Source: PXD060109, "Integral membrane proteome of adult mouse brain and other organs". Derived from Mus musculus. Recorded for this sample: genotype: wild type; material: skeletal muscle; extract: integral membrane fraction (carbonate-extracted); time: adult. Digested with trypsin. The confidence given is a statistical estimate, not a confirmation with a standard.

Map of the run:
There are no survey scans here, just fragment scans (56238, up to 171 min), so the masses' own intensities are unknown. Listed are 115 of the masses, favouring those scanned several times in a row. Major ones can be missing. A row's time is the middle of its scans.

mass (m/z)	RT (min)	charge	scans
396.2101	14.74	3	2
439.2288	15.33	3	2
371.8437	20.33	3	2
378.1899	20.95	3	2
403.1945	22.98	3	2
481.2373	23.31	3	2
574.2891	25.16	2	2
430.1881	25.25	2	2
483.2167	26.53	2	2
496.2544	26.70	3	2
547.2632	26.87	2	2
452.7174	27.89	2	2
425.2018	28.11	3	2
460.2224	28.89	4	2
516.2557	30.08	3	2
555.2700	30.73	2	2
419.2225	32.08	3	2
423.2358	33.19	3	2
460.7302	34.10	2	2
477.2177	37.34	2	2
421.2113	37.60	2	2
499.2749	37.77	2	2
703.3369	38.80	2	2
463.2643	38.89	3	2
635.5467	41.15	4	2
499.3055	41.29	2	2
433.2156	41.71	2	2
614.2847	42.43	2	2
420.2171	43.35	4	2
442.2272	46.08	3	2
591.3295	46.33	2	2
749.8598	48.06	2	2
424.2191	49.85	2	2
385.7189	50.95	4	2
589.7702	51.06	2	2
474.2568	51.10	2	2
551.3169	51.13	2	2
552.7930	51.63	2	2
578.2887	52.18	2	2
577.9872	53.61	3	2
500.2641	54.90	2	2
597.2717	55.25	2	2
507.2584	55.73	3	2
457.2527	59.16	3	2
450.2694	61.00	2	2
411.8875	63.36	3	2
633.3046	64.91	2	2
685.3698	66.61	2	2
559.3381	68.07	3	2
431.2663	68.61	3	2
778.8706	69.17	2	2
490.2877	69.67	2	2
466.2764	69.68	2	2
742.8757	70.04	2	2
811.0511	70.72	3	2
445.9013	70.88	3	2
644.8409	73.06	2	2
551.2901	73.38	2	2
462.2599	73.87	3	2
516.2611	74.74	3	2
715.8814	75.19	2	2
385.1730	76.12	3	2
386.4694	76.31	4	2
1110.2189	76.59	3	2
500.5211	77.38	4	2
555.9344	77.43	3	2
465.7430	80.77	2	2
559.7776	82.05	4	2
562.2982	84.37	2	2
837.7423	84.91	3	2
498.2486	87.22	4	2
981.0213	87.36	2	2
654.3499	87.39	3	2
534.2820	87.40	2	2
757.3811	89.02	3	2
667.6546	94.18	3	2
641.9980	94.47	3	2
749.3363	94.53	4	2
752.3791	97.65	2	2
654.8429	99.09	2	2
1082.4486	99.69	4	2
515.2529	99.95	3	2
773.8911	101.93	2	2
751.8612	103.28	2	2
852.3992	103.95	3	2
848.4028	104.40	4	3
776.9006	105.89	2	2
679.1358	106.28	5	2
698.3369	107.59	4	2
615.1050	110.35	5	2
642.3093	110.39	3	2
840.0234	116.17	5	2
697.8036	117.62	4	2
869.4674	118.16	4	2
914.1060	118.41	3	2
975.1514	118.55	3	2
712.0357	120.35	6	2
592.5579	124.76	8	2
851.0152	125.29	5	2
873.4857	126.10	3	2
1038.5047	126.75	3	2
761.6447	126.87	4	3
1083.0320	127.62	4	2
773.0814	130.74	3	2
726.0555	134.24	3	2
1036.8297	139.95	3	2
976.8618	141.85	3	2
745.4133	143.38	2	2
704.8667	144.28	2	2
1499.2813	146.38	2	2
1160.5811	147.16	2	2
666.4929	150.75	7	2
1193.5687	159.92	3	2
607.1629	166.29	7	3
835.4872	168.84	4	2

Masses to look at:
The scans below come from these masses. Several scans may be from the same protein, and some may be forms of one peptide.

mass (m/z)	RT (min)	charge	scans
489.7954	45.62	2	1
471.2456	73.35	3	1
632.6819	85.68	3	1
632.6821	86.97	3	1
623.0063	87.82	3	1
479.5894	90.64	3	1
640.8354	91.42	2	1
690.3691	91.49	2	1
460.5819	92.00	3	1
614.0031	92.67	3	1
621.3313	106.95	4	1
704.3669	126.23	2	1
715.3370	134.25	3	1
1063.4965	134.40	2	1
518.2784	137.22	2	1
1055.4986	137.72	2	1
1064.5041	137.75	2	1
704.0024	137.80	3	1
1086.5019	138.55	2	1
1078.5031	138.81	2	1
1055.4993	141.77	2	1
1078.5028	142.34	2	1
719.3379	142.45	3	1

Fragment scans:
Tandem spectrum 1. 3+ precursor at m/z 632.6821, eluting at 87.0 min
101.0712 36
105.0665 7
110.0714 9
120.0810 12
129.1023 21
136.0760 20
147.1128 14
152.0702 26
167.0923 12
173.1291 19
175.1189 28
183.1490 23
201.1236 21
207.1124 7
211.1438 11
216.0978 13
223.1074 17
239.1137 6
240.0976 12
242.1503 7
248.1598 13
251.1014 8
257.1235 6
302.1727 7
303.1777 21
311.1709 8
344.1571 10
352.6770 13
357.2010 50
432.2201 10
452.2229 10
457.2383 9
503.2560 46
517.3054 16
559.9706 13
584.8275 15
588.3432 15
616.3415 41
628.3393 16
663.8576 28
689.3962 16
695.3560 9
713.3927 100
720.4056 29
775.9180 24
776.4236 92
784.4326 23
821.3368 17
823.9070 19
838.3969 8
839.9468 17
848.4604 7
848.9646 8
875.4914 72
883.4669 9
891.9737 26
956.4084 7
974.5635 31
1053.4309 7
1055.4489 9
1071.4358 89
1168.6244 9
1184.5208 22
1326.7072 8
Leading candidate: LSQQIASH(cam)VVSTATQLR
Confidence: 90%
Protein: Reticulon-2 (Rtn2, O70622)
What each peak is: 101.0712 Imm-Q; 110.0714 Imm-H; 173.1291 a2; 175.1189 y1; 201.1236 b2; 216.0978 internal SQ; 242.1503 internal QI; 257.1235 internal QQ; 311.1709 b3-H2O; 344.1571 internal SQQ; 452.2229 internal ASH(cam)V; 457.2383 b4; 517.3054 y4; 584.8275 y10 2+; 588.3432 y5; 628.3393 y11 2+; 663.8576 y12 2+; 689.3962 y6; 720.4056 y13 2+; 775.9180 y14-NH3 2+; 776.4236 y7; 784.4326 y14 2+; 839.9468 y15-NH3 2+; 848.4604 y15 2+; 848.9646 y15 2+ isotope; 875.4914 y8; 883.4669 y16-NH3 2+; 891.9737 y16 2+; 974.5635 y9; 1168.6244 y10; 1326.7072 y12

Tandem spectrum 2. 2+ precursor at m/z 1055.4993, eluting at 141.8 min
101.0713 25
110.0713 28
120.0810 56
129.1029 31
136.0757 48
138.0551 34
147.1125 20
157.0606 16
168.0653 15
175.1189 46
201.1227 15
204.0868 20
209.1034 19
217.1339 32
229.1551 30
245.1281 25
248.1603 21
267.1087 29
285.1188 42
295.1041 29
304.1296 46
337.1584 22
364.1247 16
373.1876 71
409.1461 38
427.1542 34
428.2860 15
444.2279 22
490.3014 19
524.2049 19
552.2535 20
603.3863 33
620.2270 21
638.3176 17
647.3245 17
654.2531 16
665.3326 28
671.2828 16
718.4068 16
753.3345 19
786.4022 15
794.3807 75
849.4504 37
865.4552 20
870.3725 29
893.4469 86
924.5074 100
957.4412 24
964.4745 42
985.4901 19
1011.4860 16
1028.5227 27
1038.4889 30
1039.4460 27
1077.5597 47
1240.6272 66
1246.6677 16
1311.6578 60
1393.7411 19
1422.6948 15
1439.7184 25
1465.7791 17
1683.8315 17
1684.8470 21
Leading candidate: GD(-h2o)GTNPFQAYLDMDLTLTR
Confidence: 60%
Other contenders: GDGT(-h2o)NPFQAYLDMDLTLTR, probability 25%; another sequence or form, probability 15%
Protein: Reticulon-2 (Rtn2, O70622)
What each peak is, assuming the first: 101.0713 Imm-Q; 120.0810 Imm-F; 136.0757 Imm-Y; 175.1189 y1; 295.1041 b4-H2O; 373.1876 internal PFQ; 409.1461 b5-H2O; 427.1542 b5; 490.3014 y4; 524.2049 b6; 603.3863 y5; 647.3245 y11-H2O 2+; 654.2531 b7-NH3; 671.2828 b7; 718.4068 y6; 849.4504 y7; 870.3725 b9; 964.4745 y8; 1077.5597 y9; 1240.6272 y10; 1311.6578 y11; 1422.6948 y12-NH3; 1439.7184 y12; 1683.8315 y14; 1684.8470 y14 isotope

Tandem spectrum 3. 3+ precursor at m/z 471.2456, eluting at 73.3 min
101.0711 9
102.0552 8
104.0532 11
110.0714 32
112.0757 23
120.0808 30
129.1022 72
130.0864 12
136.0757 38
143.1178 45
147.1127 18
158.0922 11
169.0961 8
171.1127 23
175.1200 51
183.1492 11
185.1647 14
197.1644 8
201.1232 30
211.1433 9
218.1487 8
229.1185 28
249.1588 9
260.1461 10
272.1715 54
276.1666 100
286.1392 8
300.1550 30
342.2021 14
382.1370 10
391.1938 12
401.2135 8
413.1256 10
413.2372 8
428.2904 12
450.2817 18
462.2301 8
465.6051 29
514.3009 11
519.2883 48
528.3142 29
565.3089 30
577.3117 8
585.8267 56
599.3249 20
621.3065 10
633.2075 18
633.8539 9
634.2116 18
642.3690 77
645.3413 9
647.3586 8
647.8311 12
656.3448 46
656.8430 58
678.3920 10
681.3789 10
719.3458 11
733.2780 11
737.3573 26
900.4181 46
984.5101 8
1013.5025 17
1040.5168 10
Leading candidate: VADLLYW(diox)KDTR
Confidence: 90%
Protein: Reticulon-2 (Rtn2, O70622)
What each peak is: 136.0757 Imm-Y; 143.1178 a2; 158.0922 y1-NH3; 171.1127 b2; 175.1200 y1; 260.1461 y4 2+; 276.1666 y2; 286.1392 b3; 300.1550 internal ADL; 342.2021 internal DLL; 391.1938 y3; 413.2372 internal ADLL; 519.2883 y4; 621.3065 y9 2+; 647.8311 y10-H2O 2+; 719.3458 y5-H2O; 737.3573 y5; 900.4181 y6; 1013.5025 y7

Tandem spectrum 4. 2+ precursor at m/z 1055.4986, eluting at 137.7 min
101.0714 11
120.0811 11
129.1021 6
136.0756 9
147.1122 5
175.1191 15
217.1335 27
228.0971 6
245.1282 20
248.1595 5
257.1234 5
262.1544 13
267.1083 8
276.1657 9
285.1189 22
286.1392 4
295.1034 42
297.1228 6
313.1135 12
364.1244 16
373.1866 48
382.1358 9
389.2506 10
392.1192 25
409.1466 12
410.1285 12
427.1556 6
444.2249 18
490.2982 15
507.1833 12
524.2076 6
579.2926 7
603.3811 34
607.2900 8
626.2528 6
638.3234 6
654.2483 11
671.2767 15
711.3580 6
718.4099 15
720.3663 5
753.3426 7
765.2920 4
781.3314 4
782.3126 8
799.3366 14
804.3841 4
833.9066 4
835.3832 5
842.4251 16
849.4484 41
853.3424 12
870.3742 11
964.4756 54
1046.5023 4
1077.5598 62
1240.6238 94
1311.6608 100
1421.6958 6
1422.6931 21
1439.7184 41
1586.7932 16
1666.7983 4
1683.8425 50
Leading candidate: GD(-h2o)GTNPFQAYLDMDLTLTR
Confidence: 65%
Other contenders: GDGT(-h2o)NPFQAYLDMDLTLTR, probability 25%
Protein: Reticulon-2 (Rtn2, O70622)
What each peak is, assuming the first: 101.0714 Imm-Q; 120.0811 Imm-F; 136.0756 Imm-Y; 175.1191 y1; 217.1335 internal PF-CO; 245.1282 internal PF; 276.1657 y2; 285.1189 a4; 295.1034 b4-H2O; 313.1135 b4; 373.1866 internal PFQ; 389.2506 y3; 409.1466 b5-H2O; 410.1285 b5-NH3; 427.1556 b5; 444.2249 internal PFQA; 490.2982 y4; 507.1833 b6-NH3; 524.2076 b6; 603.3811 y5; 607.2900 internal PFQAY; 654.2483 b7-NH3; 671.2767 b7; 711.3580 y12-H2O 2+; 718.4099 y6; 720.3663 y12 2+; 781.3314 b8-H2O; 782.3126 b8-NH3; 799.3366 b8; 833.9066 y14-NH3 2+; 842.4251 y14 2+; 849.4484 y7; 853.3424 b9-NH3; 870.3742 b9; 964.4756 y8; 1046.5023 p-H2O 2+; 1077.5598 y9; 1240.6238 y10; 1311.6608 y11; 1422.6931 y12-NH3; 1439.7184 y12; 1586.7932 y13; 1683.8425 y14

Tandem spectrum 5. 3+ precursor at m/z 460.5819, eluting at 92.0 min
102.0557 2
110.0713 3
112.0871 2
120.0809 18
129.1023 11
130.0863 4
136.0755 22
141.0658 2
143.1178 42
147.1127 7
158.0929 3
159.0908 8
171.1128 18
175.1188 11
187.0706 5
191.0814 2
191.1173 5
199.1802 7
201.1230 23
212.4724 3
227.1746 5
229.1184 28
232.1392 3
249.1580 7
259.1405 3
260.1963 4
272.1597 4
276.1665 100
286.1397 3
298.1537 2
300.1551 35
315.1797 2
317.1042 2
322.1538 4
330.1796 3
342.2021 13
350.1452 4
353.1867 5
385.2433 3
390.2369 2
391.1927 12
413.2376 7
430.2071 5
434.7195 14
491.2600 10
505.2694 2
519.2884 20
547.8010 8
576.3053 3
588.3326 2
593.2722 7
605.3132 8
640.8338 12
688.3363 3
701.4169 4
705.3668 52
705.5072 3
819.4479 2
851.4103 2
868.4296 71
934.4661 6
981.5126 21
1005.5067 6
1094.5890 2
Against scan 3, this peptide measures about 31.99 Da lighter. Recurring here: scan 3's b2, b3, y1, y2, y3 and y4. Shifted by that mass, divided by the ion's charge: scan 3's y5 to 705.3668, y6 to 868.4296, y7 to 981.5126, y9 2+ to 605.3132.
Leading candidate: VADLLYWKDTR
Confidence: 99%
Protein: Reticulon-2 (Rtn2, O70622)
What each peak is: 112.0871 Imm-R-NH3; 136.0755 Imm-Y; 143.1178 a2; 158.0929 y1-NH3; 159.0908 Imm-W; 171.1128 b2; 175.1188 y1; 187.0706 internal AD; 199.1802 internal LL-CO; 201.1230 internal DL-CO; 227.1746 internal LL; 229.1184 internal DL; 259.1405 y2-NH3; 276.1665 y2; 286.1397 b3; 300.1551 internal ADL; 315.1797 internal WK; 342.2021 internal DLL; 353.1867 y5 2+; 390.2369 internal LLY; 391.1927 y3; 413.2376 internal ADLL; 430.2071 internal WKD; 434.7195 y6 2+; 491.2600 y7 2+; 519.2884 y4; 547.8010 y8 2+; 593.2722 internal YWKD; 605.3132 y9 2+; 640.8338 y10 2+; 688.3363 y5-NH3; 705.3668 y5; 851.4103 y6-NH3; 868.4296 y6; 981.5126 y7; 1094.5890 y8

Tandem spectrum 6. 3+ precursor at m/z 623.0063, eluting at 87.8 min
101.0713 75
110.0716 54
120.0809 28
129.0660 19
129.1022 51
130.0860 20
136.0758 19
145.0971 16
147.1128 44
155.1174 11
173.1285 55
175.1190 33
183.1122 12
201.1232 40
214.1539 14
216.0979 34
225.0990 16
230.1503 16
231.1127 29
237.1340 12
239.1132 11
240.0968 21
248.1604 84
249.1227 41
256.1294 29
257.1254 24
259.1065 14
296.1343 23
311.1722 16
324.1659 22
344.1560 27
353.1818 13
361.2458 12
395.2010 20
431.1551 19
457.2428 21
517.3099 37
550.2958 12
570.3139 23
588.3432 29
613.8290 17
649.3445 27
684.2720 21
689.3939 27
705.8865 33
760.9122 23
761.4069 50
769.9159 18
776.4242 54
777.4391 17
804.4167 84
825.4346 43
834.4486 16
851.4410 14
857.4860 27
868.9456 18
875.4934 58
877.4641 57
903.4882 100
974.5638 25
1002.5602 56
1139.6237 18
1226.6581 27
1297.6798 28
Compared with scan 1, the neutral mass is about 29.03 Da lighter. Shared peaks include that scan's b2, b4, y1, y4, y5 and y6. Moved by the same mass, divided by the ion's charge: scan 1's y11 2+ to 613.8290, y12 to 1297.6798, y12 2+ to 649.3445, y13 2+ to 705.8865, y14 2+ to 769.9159.
Leading candidate: LSQQIASHVVS(fo)TATQLR
Confidence: 60%
Other contenders: LSQQIAS(fo)HVVSTATQLR, probability 20%; another sequence or form, probability 20%
Protein: Reticulon-2 (Rtn2, O70622), if the peptide is right
What each peak is, assuming the first: 101.0713 Imm-Q; 110.0716 Imm-H; 173.1285 a2; 175.1190 y1; 183.1122 b2-H2O; 201.1232 b2; 216.0979 internal SQ; 225.0990 internal SH; 237.1340 internal HV; 257.1254 internal QQ; 296.1343 internal ASH; 311.1722 b3-H2O; 324.1659 internal SHV; 344.1560 internal SQQ; 395.2010 internal ASHV; 457.2428 b4; 517.3099 y4; 570.3139 b5; 588.3432 y5; 613.8290 y11 2+; 649.3445 y12 2+; 689.3939 y6; 705.8865 y13 2+; 760.9122 y14-H2O 2+; 761.4069 y14-NH3 2+; 769.9159 y14 2+; 804.4167 y7; 825.4346 y15-NH3 2+; 868.9456 y16-NH3 2+; 877.4641 y16 2+; 903.4882 y8; 1002.5602 y9; 1139.6237 y10; 1226.6581 y11; 1297.6798 y12

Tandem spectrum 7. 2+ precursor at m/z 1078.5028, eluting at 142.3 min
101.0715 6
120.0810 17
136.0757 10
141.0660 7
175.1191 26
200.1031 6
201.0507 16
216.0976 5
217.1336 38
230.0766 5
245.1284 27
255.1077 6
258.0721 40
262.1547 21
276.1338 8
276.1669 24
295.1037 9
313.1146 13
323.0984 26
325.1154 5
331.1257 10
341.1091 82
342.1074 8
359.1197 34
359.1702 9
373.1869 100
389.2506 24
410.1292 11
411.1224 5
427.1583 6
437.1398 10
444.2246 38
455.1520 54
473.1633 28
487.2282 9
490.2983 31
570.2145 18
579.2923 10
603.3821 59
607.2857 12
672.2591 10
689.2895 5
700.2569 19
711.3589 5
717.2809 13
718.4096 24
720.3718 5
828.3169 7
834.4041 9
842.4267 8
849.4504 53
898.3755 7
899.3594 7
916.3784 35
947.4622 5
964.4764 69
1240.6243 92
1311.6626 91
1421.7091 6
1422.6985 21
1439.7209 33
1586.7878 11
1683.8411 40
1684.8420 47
Leading candidate: (fo)-GDGTNPFQAYLDMDLTLTR
Confidence: 85%
Other contenders: another sequence or form, probability 15%
Protein: Reticulon-2 (Rtn2, O70622)
What each peak is: 101.0715 Imm-Q; 120.0810 Imm-F; 136.0757 Imm-Y; 175.1191 y1; 200.1031 internal QA; 201.0507 b2; 216.0976 internal TN; 217.1336 internal PF-CO; 230.0766 a3; 245.1284 internal PF; 258.0721 b3; 276.1338 internal FQ; 276.1669 y2; 331.1257 a4; 341.1091 b4-H2O; 359.1197 b4; 359.1702 internal NPF; 373.1869 internal PFQ; 389.2506 y3; 444.2246 internal PFQA; 455.1520 b5-H2O; 473.1633 b5; 487.2282 internal NPFQ; 490.2983 y4; 570.2145 b6; 603.3821 y5; 607.2857 internal PFQAY; 689.2895 a7; 700.2569 b7-NH3; 711.3589 y12-H2O 2+; 717.2809 b7; 718.4096 y6; 720.3718 internal PFQAYL; 828.3169 b8-NH3; 842.4267 y14 2+; 849.4504 y7; 898.3755 b9-H2O; 899.3594 b9-NH3; 916.3784 b9; 964.4764 y8; 1240.6243 y10; 1311.6626 y11; 1421.7091 y12-H2O; 1422.6985 y12-NH3; 1439.7209 y12; 1586.7878 y13; 1683.8411 y14; 1684.8420 y14 isotope

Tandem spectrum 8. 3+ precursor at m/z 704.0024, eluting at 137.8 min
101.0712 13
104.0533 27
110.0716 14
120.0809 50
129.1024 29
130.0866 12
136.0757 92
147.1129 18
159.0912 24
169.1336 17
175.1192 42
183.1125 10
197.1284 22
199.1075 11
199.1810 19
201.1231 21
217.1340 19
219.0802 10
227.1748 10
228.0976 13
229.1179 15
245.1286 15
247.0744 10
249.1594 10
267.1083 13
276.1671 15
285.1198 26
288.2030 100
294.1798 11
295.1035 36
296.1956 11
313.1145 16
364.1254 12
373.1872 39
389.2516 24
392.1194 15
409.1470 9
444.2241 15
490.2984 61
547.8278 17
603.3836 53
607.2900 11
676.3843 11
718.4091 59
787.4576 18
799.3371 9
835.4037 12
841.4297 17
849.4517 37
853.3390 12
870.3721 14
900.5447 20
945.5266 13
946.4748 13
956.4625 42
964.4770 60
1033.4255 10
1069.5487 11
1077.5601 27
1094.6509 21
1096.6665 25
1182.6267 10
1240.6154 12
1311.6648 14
Compared with scan 7, the neutral mass is about 46.01 Da lighter. Shared peaks include that scan's y3, y4, y5, y6, y7, y8, y10 and y11. Moved by the same mass: that scan's b4 to 313.1145, b9 to 870.3721.
Leading candidate: GD(-h2o)GTNPFQAYLDMDLTLTR
Confidence: 60%
Other contenders: GDGT(-h2o)NPFQAYLDMDLTLTR, probability 25%; another sequence or form, probability 15%
Protein: Reticulon-2 (Rtn2, O70622)
What each peak is, assuming the first: 101.0712 Imm-Q; 104.0533 Imm-M; 120.0809 Imm-F; 136.0757 Imm-Y; 175.1192 y1; 201.1231 internal LD-CO; 217.1340 internal PF-CO; 219.0802 internal DM-CO; 229.1179 internal LD; 245.1286 internal PF; 247.0744 internal DM; 276.1671 y2; 285.1198 a4; 295.1035 b4-H2O; 313.1145 b4; 373.1872 internal PFQ; 389.2516 y3; 409.1470 b5-H2O; 444.2241 internal PFQA; 490.2984 y4; 603.3836 y5; 607.2900 internal PFQAY; 718.4091 y6; 799.3371 b8; 849.4517 y7; 853.3390 b9-NH3; 870.3721 b9; 946.4748 y8-H2O; 964.4770 y8; 1077.5601 y9; 1240.6154 y10; 1311.6648 y11

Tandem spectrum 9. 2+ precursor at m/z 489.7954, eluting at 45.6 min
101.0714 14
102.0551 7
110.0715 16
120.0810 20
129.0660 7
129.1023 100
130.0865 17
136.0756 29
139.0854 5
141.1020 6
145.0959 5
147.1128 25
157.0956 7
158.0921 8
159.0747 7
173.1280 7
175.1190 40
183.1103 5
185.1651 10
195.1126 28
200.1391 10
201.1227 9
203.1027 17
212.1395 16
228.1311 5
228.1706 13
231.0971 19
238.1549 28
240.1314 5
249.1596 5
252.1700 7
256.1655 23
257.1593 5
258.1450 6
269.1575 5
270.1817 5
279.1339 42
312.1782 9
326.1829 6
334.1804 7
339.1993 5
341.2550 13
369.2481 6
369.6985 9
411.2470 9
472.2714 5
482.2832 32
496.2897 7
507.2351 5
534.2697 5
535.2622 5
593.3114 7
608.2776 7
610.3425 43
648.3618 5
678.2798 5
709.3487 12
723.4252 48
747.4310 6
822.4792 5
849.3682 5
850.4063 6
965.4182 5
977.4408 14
Leading candidate: (fo)-KVLQAVHR
Confidence: 70%
Other contenders: K(fo)VLQAVHR, probability 5%; another sequence or form, probability 25%
Protein: Reticulon-2 (Rtn2, O70622), if the peptide is right
What each peak is, assuming the first: 101.0714 Imm-Q; 110.0715 Imm-H; 129.1023 a1; 157.0956 b1; 158.0921 y1-NH3; 175.1190 y1; 228.1706 a2; 238.1549 b2-H2O; 249.1596 b4 2+; 256.1655 b2; 312.1782 y2; 341.2550 a3; 369.2481 b3; 411.2470 y3; 482.2832 y4; 593.3114 y5-NH3; 610.3425 y5; 723.4252 y6

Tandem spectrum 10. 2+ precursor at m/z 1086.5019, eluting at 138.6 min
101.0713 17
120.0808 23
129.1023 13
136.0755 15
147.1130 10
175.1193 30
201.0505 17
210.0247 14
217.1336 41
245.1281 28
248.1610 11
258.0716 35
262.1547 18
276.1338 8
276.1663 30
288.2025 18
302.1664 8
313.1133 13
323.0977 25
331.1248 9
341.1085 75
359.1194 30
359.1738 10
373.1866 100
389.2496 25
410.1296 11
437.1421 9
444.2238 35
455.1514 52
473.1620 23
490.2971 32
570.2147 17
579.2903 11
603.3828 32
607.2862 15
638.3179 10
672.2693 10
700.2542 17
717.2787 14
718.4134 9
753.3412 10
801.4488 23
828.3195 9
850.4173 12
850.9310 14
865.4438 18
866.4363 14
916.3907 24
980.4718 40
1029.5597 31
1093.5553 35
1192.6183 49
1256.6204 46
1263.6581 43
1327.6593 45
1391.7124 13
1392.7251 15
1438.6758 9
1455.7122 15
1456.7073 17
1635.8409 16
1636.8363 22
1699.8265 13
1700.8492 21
Against scan 7, the neutral mass is about 16.00 Da heavier. The peaks in common include that scan's b6, b7, y1, y2, y3, y4, y5 and y6. Moved by the same mass: scan 7's y7 to 865.4438, y8 to 980.4718, y10 to 1256.6204, y11 to 1327.6593, y12 to 1455.7122.
Leading candidate: (fo)-GDGTNPFQAYLDM(ox)DLTLTR
Confidence: 90%
Protein: Reticulon-2 (Rtn2, O70622)
What each peak is: 101.0713 Imm-Q; 120.0808 Imm-F; 136.0755 Imm-Y; 175.1193 y1; 201.0505 b2; 217.1336 internal PF-CO; 245.1281 internal PF; 258.0716 b3; 276.1338 internal FQ; 276.1663 y2; 331.1248 a4; 341.1085 b4-H2O; 359.1194 b4; 359.1738 internal NPF; 373.1866 internal PFQ; 389.2496 y3; 444.2238 internal PFQA; 455.1514 b5-H2O; 473.1620 b5; 490.2971 y4; 570.2147 b6; 603.3828 y5; 607.2862 internal PFQAY; 700.2542 b7-NH3; 717.2787 b7; 718.4134 y6; 801.4488 y7-CH4SO; 828.3195 b8-NH3; 850.4173 y14 2+; 865.4438 y7; 980.4718 y8; 1029.5597 y9-CH4SO; 1093.5553 y9; 1192.6183 y10-CH4SO; 1256.6204 y10; 1263.6581 y11-CH4SO; 1327.6593 y11; 1391.7124 y12-CH4SO; 1392.7251 y12-CH4SO isotope; 1438.6758 y12-NH3; 1455.7122 y12; 1456.7073 y12 isotope; 1635.8409 y14-CH4SO; 1636.8363 y14-CH4SO isotope; 1699.8265 y14

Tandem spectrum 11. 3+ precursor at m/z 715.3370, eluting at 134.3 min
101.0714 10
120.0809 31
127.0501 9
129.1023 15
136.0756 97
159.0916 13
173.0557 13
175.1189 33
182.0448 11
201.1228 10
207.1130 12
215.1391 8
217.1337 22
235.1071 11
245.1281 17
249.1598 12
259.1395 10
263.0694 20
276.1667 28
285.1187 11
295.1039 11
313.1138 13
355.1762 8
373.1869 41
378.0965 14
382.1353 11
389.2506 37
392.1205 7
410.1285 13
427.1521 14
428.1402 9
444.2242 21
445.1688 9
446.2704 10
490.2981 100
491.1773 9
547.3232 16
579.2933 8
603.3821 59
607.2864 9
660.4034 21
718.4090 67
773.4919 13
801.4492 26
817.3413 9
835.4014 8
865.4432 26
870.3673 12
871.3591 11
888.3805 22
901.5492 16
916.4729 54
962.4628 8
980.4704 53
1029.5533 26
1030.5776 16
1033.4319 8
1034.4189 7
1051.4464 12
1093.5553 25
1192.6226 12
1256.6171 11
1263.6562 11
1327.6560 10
Relative to scan 10, the neutral mass is about 28.00 Da lighter. The peaks in common include that scan's y4, y5, y6, y7, y8, y9, y10 and y11. Shifted by that mass: that scan's b2 to 173.0557, b5 to 445.1688.
Leading candidate: GDGTNPFQAYLDM(ox)DLTLTR
Confidence: 99%
Protein: Reticulon-2 (Rtn2, O70622)
What each peak is: 101.0714 Imm-Q; 120.0809 Imm-F; 136.0756 Imm-Y; 173.0557 b2; 175.1189 y1; 207.1130 internal AY-CO; 215.1391 internal LT; 217.1337 internal PF-CO; 235.1071 internal AY; 245.1281 internal PF; 259.1395 y2-NH3; 263.0694 internal DM(ox); 276.1667 y2; 313.1138 b4-H2O; 373.1869 internal PFQ; 378.0965 internal DM(ox)D; 389.2506 y3; 427.1521 b5-H2O; 428.1402 b5-NH3; 444.2242 internal PFQA; 445.1688 b5; 490.2981 y4; 491.1773 internal LDM(ox)D; 603.3821 y5; 607.2864 internal PFQAY; 718.4090 y6; 801.4492 y7-CH4SO; 817.3413 b8; 865.4432 y7; 870.3673 b9-H2O; 871.3591 b9-NH3; 888.3805 b9; 916.4729 y8-CH4SO; 962.4628 y8-H2O; 980.4704 y8; 1029.5533 y9-CH4SO; 1033.4319 b10-H2O; 1034.4189 b10-NH3; 1051.4464 b10; 1093.5553 y9; 1192.6226 y10-CH4SO; 1256.6171 y10; 1263.6562 y11-CH4SO; 1327.6560 y11

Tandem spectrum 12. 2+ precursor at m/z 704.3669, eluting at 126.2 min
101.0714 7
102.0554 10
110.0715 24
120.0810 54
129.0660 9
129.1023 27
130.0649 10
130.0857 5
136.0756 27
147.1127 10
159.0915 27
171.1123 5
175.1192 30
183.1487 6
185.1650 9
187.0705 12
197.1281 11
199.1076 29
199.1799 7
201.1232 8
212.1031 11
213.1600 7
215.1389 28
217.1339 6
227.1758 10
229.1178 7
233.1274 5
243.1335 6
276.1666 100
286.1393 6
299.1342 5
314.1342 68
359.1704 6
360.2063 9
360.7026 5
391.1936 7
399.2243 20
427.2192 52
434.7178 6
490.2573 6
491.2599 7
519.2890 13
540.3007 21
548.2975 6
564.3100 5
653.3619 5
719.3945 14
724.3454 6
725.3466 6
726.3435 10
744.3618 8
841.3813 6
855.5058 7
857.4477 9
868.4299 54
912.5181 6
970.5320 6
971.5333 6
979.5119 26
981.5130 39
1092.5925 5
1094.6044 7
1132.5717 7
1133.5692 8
Relative to scan 5, the neutral mass is about 28.00 Da heavier. The peaks in common include that scan's y2, y3, y4, y6, y6 2+, y7, y7 2+ and y8. Shifted by that mass: scan 5's b2 to 199.1076, b3 to 314.1342.
Leading candidate: (fo)-VADLLYWKDTR
Confidence: 90%
Protein: Reticulon-2 (Rtn2, O70622)
What each peak is: 136.0756 Imm-Y; 159.0915 Imm-W; 171.1123 a2; 175.1192 y1; 187.0705 internal AD; 199.1076 b2; 199.1799 internal LL-CO; 201.1232 internal DL-CO; 227.1758 internal LL; 229.1178 internal DL; 276.1666 y2; 286.1393 a3; 314.1342 b3; 391.1936 y3; 399.2243 a4; 427.2192 b4; 434.7178 y6 2+; 491.2599 y7 2+; 519.2890 y4; 540.3007 b5; 868.4299 y6; 981.5130 y7; 1094.6044 y8; 1132.5717 b9; 1133.5692 b9 isotope

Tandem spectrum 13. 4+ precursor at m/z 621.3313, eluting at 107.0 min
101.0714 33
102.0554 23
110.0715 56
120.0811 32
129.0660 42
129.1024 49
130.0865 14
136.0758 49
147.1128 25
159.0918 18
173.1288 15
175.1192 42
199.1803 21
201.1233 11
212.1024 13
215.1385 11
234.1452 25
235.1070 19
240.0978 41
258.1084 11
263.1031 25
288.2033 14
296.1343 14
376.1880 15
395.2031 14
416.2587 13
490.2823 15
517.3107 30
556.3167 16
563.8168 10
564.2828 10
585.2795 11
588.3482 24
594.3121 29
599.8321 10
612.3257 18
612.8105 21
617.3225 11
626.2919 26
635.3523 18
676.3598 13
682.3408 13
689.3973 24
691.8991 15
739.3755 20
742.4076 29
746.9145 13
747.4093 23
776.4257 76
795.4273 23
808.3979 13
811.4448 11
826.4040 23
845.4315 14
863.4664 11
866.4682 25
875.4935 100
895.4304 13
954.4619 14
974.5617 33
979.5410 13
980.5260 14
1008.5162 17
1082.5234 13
Against scan 1, the neutral mass is about 586.27 Da heavier. Shared peaks include scan 1's y1, y4, y5, y6, y7, y8 and y9.
Leading candidate: EQTERLSQQIASHVVSTATQLR
Confidence: 99%
Protein: Reticulon-2 (Rtn2, O70622)
What each peak is: 101.0714 Imm-Q; 102.0554 a1; 110.0715 Imm-H; 173.1288 internal LS-CO; 175.1192 y1; 201.1233 internal LS; 240.0978 b2-H2O; 258.1084 b2; 288.2033 y2; 296.1343 internal ASH; 395.2031 internal ASHV; 416.2587 y3; 517.3107 y4; 556.3167 y10 2+; 588.3482 y5; 599.8321 y11 2+; 626.2919 b5-H2O; 635.3523 y12 2+; 689.3973 y6; 691.8991 y13 2+; 739.3755 b6-H2O; 742.4076 y20 3+; 746.9145 y14-H2O 2+; 747.4093 y14-NH3 2+; 776.4257 y7; 811.4448 y15-NH3 2+; 826.4040 b7-H2O; 845.4315 b15-NH3 2+; 863.4664 y16 2+; 875.4935 y8; 954.4619 b8-H2O; 974.5617 y9; 1082.5234 b9-H2O

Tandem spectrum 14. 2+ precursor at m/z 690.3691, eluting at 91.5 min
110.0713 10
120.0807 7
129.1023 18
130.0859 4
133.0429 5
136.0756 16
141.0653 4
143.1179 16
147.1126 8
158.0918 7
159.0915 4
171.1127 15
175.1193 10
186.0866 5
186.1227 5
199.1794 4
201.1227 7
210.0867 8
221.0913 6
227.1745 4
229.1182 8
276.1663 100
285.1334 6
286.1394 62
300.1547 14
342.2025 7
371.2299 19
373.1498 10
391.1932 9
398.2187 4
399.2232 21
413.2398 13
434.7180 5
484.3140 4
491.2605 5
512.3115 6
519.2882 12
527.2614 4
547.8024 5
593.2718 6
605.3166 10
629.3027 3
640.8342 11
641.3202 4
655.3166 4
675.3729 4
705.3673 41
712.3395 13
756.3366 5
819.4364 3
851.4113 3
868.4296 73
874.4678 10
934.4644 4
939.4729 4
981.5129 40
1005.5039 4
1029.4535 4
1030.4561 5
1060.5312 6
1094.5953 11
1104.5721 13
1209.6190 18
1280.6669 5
The same neutral mass as scan 5, in a different charge state. Shared peaks include that scan's y6, y6 2+, y7, y7 2+, y8, y8 2+, y9 2+ and y10 2+.
Leading candidate: VADLLYWKDTR
Confidence: 99%
Protein: Reticulon-2 (Rtn2, O70622)
What each peak is: 136.0756 Imm-Y; 143.1179 a2; 158.0918 y1-NH3; 159.0915 Imm-W; 171.1127 b2; 175.1193 y1; 199.1794 internal LL-CO; 201.1227 internal DL-CO; 227.1745 internal LL; 229.1182 internal DL; 276.1663 y2; 286.1394 b3; 300.1547 internal ADL; 342.2025 internal DLL; 371.2299 a4; 391.1932 y3; 399.2232 b4; 413.2398 internal ADLL; 434.7180 y6 2+; 484.3140 a5; 491.2605 y7 2+; 512.3115 b5; 519.2882 y4; 547.8024 y8 2+; 593.2718 internal YWKD; 605.3166 y9 2+; 640.8342 y10 2+; 675.3729 b6; 705.3673 y5; 851.4113 y6-NH3; 868.4296 y6; 981.5129 y7; 1094.5953 y8; 1104.5721 b9; 1209.6190 y9; 1280.6669 y10
Likely also present: HFIEQGINVC(cam)LC(cam)QSYAK (3+, m/z 689.66): 147.1126 y1; 285.1334 b2; 398.2187 b3; 527.2614 b4; 655.3166 b5; 712.3395 b6; 756.3366 y6; 939.4729 b8; 1029.4535 y8

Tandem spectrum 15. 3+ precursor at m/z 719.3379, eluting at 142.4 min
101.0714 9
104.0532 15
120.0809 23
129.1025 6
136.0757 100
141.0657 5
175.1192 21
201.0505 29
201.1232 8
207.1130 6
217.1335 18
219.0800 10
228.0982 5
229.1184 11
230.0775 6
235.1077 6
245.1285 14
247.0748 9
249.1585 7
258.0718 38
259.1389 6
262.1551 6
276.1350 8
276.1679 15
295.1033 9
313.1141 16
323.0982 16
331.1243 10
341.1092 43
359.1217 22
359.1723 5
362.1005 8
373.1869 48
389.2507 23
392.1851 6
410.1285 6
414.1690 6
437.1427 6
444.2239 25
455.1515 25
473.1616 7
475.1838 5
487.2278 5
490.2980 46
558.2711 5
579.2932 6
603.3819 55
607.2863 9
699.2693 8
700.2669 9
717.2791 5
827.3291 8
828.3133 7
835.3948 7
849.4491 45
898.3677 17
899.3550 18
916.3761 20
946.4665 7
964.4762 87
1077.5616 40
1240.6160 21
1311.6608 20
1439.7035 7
Same neutral mass as scan 7, at another charge and at about the same time. Shared peaks include that scan's y2, y3, y4, y5, y7, y8, y10 and y11.
Leading candidate: (fo)-GDGTNPFQAYLDMDLTLTR
Confidence: 85%
Other contenders: another sequence or form, probability 15%
Protein: Reticulon-2 (Rtn2, O70622)
What each peak is: 101.0714 Imm-Q; 104.0532 Imm-M; 120.0809 Imm-F; 136.0757 Imm-Y; 175.1192 y1; 201.0505 b2; 201.1232 internal LD-CO; 207.1130 internal AY-CO; 217.1335 internal PF-CO; 219.0800 internal DM-CO; 229.1184 internal LD; 230.0775 a3; 235.1077 internal AY; 245.1285 internal PF; 247.0748 internal DM; 258.0718 b3; 259.1389 y2-NH3; 276.1350 internal FQ; 276.1679 y2; 331.1243 a4; 341.1092 b4-H2O; 359.1217 b4; 359.1723 internal NPF; 362.1005 internal DMD; 373.1869 internal PFQ; 389.2507 y3; 444.2239 internal PFQA; 455.1515 b5-H2O; 473.1616 b5; 475.1838 internal LDMD; 487.2278 internal NPFQ; 490.2980 y4; 603.3819 y5; 607.2863 internal PFQAY; 699.2693 b7-H2O; 717.2791 b7; 827.3291 b8-H2O; 828.3133 b8-NH3; 849.4491 y7; 898.3677 b9-H2O; 899.3550 b9-NH3; 916.3761 b9; 946.4665 y8-H2O; 964.4762 y8; 1077.5616 y9; 1240.6160 y10; 1311.6608 y11

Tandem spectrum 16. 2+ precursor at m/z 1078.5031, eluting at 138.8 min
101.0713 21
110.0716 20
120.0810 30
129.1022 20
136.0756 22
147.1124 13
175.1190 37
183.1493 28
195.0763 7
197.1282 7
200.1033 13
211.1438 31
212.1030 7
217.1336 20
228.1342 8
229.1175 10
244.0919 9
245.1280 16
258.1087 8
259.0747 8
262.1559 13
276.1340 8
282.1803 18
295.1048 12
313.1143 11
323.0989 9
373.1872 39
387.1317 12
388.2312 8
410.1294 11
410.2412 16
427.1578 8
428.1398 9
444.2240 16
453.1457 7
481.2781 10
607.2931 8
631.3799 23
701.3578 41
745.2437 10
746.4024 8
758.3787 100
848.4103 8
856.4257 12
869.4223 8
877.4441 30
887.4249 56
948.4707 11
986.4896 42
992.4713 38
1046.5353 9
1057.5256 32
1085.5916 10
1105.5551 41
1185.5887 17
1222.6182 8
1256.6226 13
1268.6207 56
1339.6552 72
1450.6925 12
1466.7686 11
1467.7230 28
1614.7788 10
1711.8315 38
Leading candidate: GDGTNPFQAYLDMDLT(fo)LTR
Confidence: 45%
Other contenders: GDGTNPFQAYLDMDLTLT(fo)R, probability 45%
Protein: Reticulon-2 (Rtn2, O70622)
What each peak is, assuming the first: 101.0713 Imm-Q; 120.0810 Imm-F; 136.0756 Imm-Y; 175.1190 y1; 313.1143 b4-H2O; 373.1872 internal PFQ; 427.1578 b5-H2O; 428.1398 b5-NH3; 444.2240 internal PFQA; 631.3799 y5; 746.4024 y6; 856.4257 y14 2+; 877.4441 y7; 992.4713 y8; 1105.5551 y9; 1268.6207 y10; 1339.6552 y11; 1450.6925 y12-NH3; 1467.7230 y12; 1614.7788 y13; 1711.8315 y14

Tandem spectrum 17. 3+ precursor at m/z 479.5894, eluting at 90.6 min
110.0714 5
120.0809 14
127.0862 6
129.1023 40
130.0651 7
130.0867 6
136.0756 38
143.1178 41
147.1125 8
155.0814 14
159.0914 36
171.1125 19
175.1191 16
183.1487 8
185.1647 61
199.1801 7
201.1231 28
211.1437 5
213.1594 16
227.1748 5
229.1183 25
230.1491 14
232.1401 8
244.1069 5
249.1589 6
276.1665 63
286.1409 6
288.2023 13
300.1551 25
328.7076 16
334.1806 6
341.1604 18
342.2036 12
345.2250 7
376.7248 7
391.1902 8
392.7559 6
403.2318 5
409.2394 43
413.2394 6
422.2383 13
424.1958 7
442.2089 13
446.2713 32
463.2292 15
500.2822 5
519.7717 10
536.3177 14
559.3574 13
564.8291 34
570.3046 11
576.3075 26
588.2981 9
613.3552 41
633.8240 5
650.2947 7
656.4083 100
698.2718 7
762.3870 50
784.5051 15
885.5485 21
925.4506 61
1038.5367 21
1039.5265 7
Against scan 5, the neutral mass is about 57.02 Da heavier. Shared peaks include scan 5's b2, b3, y1, y2 and y3. Shifted by that mass, divided by the ion's charge: that scan's y4 to 576.3075, y5 to 762.3870, y6 to 925.4506, y6 2+ to 463.2292, y7 to 1038.5367.
Leading candidate: VADLLYWK(cam)DTR
Confidence: 75%
Other contenders: another sequence or form, probability 25%
Protein: Reticulon-2 (Rtn2, O70622), if the peptide is right
What each peak is: 136.0756 Imm-Y; 143.1178 a2; 159.0914 Imm-W; 171.1125 b2; 175.1191 y1; 276.1665 y2; 286.1409 b3; 300.1551 internal ADL; 342.2036 internal DLL; 391.1902 y3; 413.2394 internal ADLL; 463.2292 y6 2+; 519.7717 y7 2+; 576.3075 y4; 633.8240 y9 2+; 650.2947 internal YWK(cam)D; 762.3870 y5; 925.4506 y6; 1038.5367 y7

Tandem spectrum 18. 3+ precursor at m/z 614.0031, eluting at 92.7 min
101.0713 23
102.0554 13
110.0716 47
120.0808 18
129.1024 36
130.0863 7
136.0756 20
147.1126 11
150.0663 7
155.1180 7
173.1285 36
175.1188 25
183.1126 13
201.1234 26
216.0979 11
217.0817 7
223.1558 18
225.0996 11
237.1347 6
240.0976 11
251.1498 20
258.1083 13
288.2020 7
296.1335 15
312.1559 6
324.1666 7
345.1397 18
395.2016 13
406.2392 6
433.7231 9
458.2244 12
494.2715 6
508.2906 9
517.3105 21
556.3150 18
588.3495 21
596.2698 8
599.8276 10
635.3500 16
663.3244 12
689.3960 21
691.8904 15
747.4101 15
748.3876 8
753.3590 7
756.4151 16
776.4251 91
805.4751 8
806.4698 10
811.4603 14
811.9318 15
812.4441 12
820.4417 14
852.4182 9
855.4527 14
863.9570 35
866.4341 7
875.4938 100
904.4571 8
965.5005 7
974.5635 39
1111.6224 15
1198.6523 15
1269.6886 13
Compared with scan 1, this peptide measures about 56.04 Da lighter. Shared peaks include that scan's b2, y1, y4, y5, y6, y7, y8 and y9. Shifted by that mass, divided by the ion's charge: that scan's y14 2+ to 756.4151, y15 2+ to 820.4417, y16 2+ to 863.9570.
Leading candidate: LSQQ(deam)IASHVVSTATQLR
Confidence: 70%
Other contenders: LSQ(deam)QIASHVVSTATQLR, probability 30%
Protein: Reticulon-2 (Rtn2, O70622)
What each peak is, assuming the first: 101.0713 Imm-Q; 110.0716 Imm-H; 173.1285 a2; 175.1188 y1; 183.1126 b2-H2O; 201.1234 b2; 216.0979 internal SQ; 225.0996 internal SH; 237.1347 internal HV; 258.1083 internal QQ(deam); 288.2020 y2; 296.1335 internal ASH; 312.1559 b3-NH3; 324.1666 internal SHV; 345.1397 internal SQQ(deam); 395.2016 internal ASHV; 433.7231 b8 2+; 458.2244 b4; 517.3105 y4; 556.3150 y10 2+; 588.3495 y5; 599.8276 y11 2+; 635.3500 y12 2+; 689.3960 y6; 691.8904 y13 2+; 747.4101 y14-H2O 2+; 756.4151 y14 2+; 776.4251 y7; 811.9318 y15-NH3 2+; 820.4417 y15 2+; 863.9570 y16 2+; 866.4341 b8; 875.4938 y8; 965.5005 b9; 974.5635 y9; 1111.6224 y10; 1198.6523 y11; 1269.6886 y12

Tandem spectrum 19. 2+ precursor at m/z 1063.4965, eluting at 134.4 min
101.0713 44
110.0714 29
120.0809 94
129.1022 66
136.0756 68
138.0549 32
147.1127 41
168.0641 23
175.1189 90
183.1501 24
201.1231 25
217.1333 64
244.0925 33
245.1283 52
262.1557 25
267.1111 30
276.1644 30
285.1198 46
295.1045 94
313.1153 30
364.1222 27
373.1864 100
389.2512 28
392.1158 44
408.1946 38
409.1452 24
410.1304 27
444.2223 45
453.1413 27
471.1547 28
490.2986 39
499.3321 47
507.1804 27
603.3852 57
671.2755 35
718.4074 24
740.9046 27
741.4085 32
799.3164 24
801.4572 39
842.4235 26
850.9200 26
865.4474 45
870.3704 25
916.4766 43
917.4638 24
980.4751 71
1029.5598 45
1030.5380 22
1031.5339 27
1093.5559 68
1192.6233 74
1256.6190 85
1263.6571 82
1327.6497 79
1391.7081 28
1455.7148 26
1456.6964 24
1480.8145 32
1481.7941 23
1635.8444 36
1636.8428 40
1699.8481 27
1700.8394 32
Compared with scan 11, the neutral mass is about 18.01 Da lighter. Shared peaks include that scan's y4, y5, y6, y7, y8, y9, y10 and y11. Moved by the same mass: that scan's b9 to 870.3704.
Leading candidate: GD(-h2o)GTNPFQAYLDM(ox)DLTLTR
Confidence: 60%
Other contenders: GDGT(-h2o)NPFQAYLDM(ox)DLTLTR, probability 25%; another sequence or form, probability 15%
Protein: Reticulon-2 (Rtn2, O70622)
What each peak is, assuming the first: 101.0713 Imm-Q; 120.0809 Imm-F; 136.0756 Imm-Y; 175.1189 y1; 217.1333 internal PF-CO; 245.1283 internal PF; 276.1644 y2; 285.1198 a4; 295.1045 b4-H2O; 313.1153 b4; 373.1864 internal PFQ; 389.2512 y3; 409.1452 b5-H2O; 410.1304 b5-NH3; 444.2223 internal PFQA; 490.2986 y4; 507.1804 b6-NH3; 603.3852 y5; 671.2755 b7; 718.4074 y6; 865.4474 y7; 870.3704 b9; 916.4766 y8-CH4SO; 980.4751 y8; 1029.5598 y9-CH4SO; 1093.5559 y9; 1192.6233 y10-CH4SO; 1256.6190 y10; 1263.6571 y11-CH4SO; 1327.6497 y11; 1391.7081 y12-CH4SO; 1455.7148 y12; 1635.8444 y14-CH4SO; 1636.8428 y14-CH4SO isotope; 1699.8481 y14; 1700.8394 y14 isotope

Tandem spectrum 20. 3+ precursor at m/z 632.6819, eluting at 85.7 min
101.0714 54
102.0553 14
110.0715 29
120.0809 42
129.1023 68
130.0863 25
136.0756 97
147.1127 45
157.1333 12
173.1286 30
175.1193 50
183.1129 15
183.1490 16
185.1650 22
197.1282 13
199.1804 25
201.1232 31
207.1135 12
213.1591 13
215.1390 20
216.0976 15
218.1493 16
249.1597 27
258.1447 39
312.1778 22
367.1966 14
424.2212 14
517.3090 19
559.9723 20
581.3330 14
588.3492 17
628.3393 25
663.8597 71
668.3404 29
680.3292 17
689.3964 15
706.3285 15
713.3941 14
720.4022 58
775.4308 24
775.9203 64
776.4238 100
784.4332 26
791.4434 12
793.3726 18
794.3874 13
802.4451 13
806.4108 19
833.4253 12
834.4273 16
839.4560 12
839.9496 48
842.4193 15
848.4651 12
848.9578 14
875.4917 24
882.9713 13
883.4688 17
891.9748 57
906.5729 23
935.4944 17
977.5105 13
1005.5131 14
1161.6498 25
Same precursor as scan 1. The peaks in common include scan 1's y7, y8, y11 2+, y12 2+, y13 2+, y14 2+, y15 2+ and y16 2+.
Leading candidate: LSQQIASH(cam)VVSTATQLR
Confidence: 70%
Other contenders: another sequence or form, probability 30%
Protein: Reticulon-2 (Rtn2, O70622), if the peptide is right
What each peak is: 101.0714 Imm-Q; 110.0715 Imm-H; 173.1286 a2; 175.1193 y1; 183.1129 b2-H2O; 201.1232 b2; 216.0976 internal SQ; 517.3090 y4; 588.3492 y5; 628.3393 y11 2+; 663.8597 y12 2+; 689.3964 y6; 720.4022 y13 2+; 775.4308 y14-H2O 2+; 775.9203 y14-NH3 2+; 776.4238 y7; 784.4332 y14 2+; 839.4560 y15-H2O 2+; 839.9496 y15-NH3 2+; 848.4651 y15 2+; 875.4917 y8; 882.9713 y16-H2O 2+; 883.4688 y16-NH3 2+; 891.9748 y16 2+

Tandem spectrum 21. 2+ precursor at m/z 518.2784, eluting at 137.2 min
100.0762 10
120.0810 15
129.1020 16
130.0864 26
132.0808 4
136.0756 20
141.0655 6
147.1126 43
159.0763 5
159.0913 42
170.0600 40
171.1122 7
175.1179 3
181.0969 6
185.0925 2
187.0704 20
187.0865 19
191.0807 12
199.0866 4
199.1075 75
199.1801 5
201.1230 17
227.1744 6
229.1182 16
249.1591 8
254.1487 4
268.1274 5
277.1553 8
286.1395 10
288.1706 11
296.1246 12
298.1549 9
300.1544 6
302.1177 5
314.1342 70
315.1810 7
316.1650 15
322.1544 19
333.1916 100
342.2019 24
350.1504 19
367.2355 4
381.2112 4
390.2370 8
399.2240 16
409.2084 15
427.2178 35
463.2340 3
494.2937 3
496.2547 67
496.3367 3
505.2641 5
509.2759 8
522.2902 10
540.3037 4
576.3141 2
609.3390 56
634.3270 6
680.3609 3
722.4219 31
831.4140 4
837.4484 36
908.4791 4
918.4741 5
Compared with scan 12, the neutral mass is about 372.18 Da lighter. Recurring here: scan 12's b2, b3, b4 and b5. Shifted by that mass: that scan's y4 to 147.1126 (y1 here), y6 to 496.2547 (y3 here), y7 to 609.3390 (y4 here), y8 to 722.4219 (y5 here).
Leading candidate: (fo)-VADLLYWK
Confidence: 80%
Other contenders: another sequence or form, probability 20%
Protein: Reticulon-2 (Rtn2, O70622), if the peptide is right
What each peak is: 100.0762 a1; 129.1020 y1-H2O; 130.0864 y1-NH3; 136.0756 Imm-Y; 147.1126 y1; 159.0763 internal AD-CO; 159.0913 Imm-W; 171.1122 a2; 181.0969 b2-H2O; 187.0704 internal AD; 199.1075 b2; 199.1801 internal LL-CO; 201.1230 internal DL-CO; 227.1744 internal LL; 229.1182 internal DL; 249.1591 internal LY-CO; 277.1553 internal LY; 286.1395 a3; 296.1246 b3-H2O; 300.1544 internal ADL; 314.1342 b3; 315.1810 y2-H2O; 316.1650 y2-NH3; 322.1544 internal YW-CO; 333.1916 y2; 342.2019 internal DLL; 350.1504 internal YW; 390.2370 internal LLY; 399.2240 a4; 409.2084 b4-H2O; 427.2178 b4; 463.2340 internal LYW; 496.2547 y3; 505.2641 internal DLLY; 509.2759 p-H2O 2+; 522.2902 b5-H2O; 540.3037 b5; 576.3141 internal LLYW; 609.3390 y4; 722.4219 y5; 837.4484 y6; 908.4791 y7

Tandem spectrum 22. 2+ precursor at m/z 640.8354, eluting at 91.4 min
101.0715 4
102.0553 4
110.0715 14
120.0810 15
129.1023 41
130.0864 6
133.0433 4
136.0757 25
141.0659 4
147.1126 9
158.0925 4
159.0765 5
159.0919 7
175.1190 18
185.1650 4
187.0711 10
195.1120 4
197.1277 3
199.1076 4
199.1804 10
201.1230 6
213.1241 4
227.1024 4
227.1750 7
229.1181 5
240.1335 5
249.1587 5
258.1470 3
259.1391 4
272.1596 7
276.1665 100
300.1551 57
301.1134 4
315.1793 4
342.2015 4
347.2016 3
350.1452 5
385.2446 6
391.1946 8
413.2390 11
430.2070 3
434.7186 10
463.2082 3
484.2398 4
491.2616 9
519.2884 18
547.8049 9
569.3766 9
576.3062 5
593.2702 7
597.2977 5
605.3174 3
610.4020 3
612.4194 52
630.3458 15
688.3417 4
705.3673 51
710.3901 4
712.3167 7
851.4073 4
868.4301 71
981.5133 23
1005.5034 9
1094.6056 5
Against scan 14, this peptide measures about 99.07 Da lighter. Shared peaks include scan 14's y5, y6, y6 2+, y7, y7 2+, y8, y8 2+ and y9 2+. Shifted by that mass: that scan's b3 to 187.0711 (b2 here), b4 to 300.1551 (b3 here), b5 to 413.2390 (b4 here), b6 to 576.3062 (b5 here), b9 to 1005.5034 (b8 here).
Leading candidate: ADLLYWKDTR
Confidence: 99%
Protein: Reticulon-2 (Rtn2, O70622)
What each peak is: 136.0757 Imm-Y; 158.0925 y1-NH3; 159.0765 a2; 159.0919 Imm-W; 175.1190 y1; 187.0711 b2; 199.1804 internal LL-CO; 201.1230 internal DL-CO; 227.1750 internal LL; 229.1181 internal DL; 259.1391 y2-NH3; 272.1596 a3; 276.1665 y2; 300.1551 b3; 315.1793 internal WK; 342.2015 internal DLL; 385.2446 a4; 391.1946 y3; 413.2390 b4; 430.2070 internal WKD; 434.7186 y6 2+; 491.2616 y7 2+; 519.2884 y4; 547.8049 y8 2+; 576.3062 b5; 593.2702 internal YWKD; 605.3174 y9 2+; 688.3417 y5-NH3; 705.3673 y5; 851.4073 y6-NH3; 868.4301 y6; 981.5133 y7; 1005.5034 b8; 1094.6056 y8

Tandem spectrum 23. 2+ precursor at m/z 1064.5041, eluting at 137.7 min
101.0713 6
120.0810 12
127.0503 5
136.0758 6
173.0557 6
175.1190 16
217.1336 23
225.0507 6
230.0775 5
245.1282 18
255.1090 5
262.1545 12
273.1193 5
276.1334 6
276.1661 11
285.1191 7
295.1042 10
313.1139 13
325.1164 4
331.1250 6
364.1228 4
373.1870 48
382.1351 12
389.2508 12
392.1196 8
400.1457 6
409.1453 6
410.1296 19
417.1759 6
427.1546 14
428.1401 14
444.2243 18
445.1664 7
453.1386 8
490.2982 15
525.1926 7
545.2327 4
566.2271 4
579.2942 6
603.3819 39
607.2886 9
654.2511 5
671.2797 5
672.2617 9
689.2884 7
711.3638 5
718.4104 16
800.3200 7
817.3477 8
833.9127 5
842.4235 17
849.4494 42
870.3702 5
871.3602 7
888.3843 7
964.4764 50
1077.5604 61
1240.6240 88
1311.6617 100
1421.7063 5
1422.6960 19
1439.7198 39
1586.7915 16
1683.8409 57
Relative to scan 11, this peptide measures about 16.00 Da lighter. Shared peaks include scan 11's b8, b9, y1, y2, y3, y4, y5 and y6. Moved by the same mass: that scan's y7 to 849.4494, y8 to 964.4764, y9 to 1077.5604, y10 to 1240.6240, y11 to 1311.6617.
Leading candidate: GDGTNPFQAYLDMDLTLTR
Confidence: 99%
Protein: Reticulon-2 (Rtn2, O70622)
What each peak is: 101.0713 Imm-Q; 120.0810 Imm-F; 136.0758 Imm-Y; 173.0557 b2; 175.1190 y1; 217.1336 internal PF-CO; 230.0775 b3; 245.1282 internal PF; 255.1090 internal GTN-H2O; 273.1193 internal GTN; 276.1334 internal FQ; 276.1661 y2; 313.1139 b4-H2O; 331.1250 b4; 373.1870 internal PFQ; 389.2508 y3; 417.1759 a5; 427.1546 b5-H2O; 428.1401 b5-NH3; 444.2243 internal PFQA; 445.1664 b5; 490.2982 y4; 525.1926 b6-NH3; 603.3819 y5; 607.2886 internal PFQAY; 671.2797 b7-H2O; 672.2617 b7-NH3; 689.2884 b7; 711.3638 y12-H2O 2+; 718.4104 y6; 800.3200 b8-NH3; 817.3477 b8; 833.9127 y14-NH3 2+; 842.4235 y14 2+; 849.4494 y7; 870.3702 b9-H2O; 871.3602 b9-NH3; 888.3843 b9; 964.4764 y8; 1077.5604 y9; 1240.6240 y10; 1311.6617 y11; 1421.7063 y12-H2O; 1422.6960 y12-NH3; 1439.7198 y12; 1586.7915 y13; 1683.8409 y14

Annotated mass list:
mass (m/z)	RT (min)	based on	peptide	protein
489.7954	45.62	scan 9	(fo)-KVLQAVHR (uncertain)	Rtn2, if the peptide is right
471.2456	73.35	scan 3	VADLLYW(diox)KDTR	Rtn2
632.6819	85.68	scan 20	LSQQIASH(cam)VVSTATQLR (uncertain)	Rtn2, if the peptide is right
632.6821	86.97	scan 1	LSQQIASH(cam)VVSTATQLR	Rtn2
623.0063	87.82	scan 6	LSQQIASHVVS(fo)TATQLR (uncertain)	Rtn2, if the peptide is right
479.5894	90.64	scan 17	VADLLYWK(cam)DTR (uncertain)	Rtn2, if the peptide is right
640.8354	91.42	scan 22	ADLLYWKDTR	Rtn2
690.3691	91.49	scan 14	VADLLYWKDTR	Rtn2
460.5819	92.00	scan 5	VADLLYWKDTR	Rtn2
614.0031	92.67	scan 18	LSQQ(deam)IASHVVSTATQLR (site uncertain)	Rtn2
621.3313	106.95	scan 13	EQTERLSQQIASHVVSTATQLR	Rtn2
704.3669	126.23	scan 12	(fo)-VADLLYWKDTR	Rtn2
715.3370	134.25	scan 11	GDGTNPFQAYLDM(ox)DLTLTR	Rtn2
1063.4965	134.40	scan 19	GD(-h2o)GTNPFQAYLDM(ox)DLTLTR (site uncertain)	Rtn2
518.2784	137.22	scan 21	(fo)-VADLLYWK (uncertain)	Rtn2, if the peptide is right
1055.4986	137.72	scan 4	GD(-h2o)GTNPFQAYLDMDLTLTR (site uncertain)	Rtn2
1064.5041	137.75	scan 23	GDGTNPFQAYLDMDLTLTR	Rtn2
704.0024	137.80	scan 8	GD(-h2o)GTNPFQAYLDMDLTLTR (site uncertain)	Rtn2
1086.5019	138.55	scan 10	(fo)-GDGTNPFQAYLDM(ox)DLTLTR	Rtn2
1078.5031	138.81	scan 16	GDGTNPFQAYLDMDLT(fo)LTR (site uncertain)	Rtn2
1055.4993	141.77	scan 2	GD(-h2o)GTNPFQAYLDMDLTLTR (site uncertain)	Rtn2
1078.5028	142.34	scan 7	(fo)-GDGTNPFQAYLDMDLTLTR	Rtn2
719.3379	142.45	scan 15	(fo)-GDGTNPFQAYLDMDLTLTR	Rtn2

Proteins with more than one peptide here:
- Scans 1, 2, 3, 4, 5, 7, 8, 10, 11, 12, 13, 14, 15, 16, 18, 19, 22 and 23: 5 peptides of Reticulon-2 (Rtn2, O70622). These scans cover residues 272-282 and 334-374 of its 471 residues. Scans 6, 9, 17, 20 and 21 may belong here too.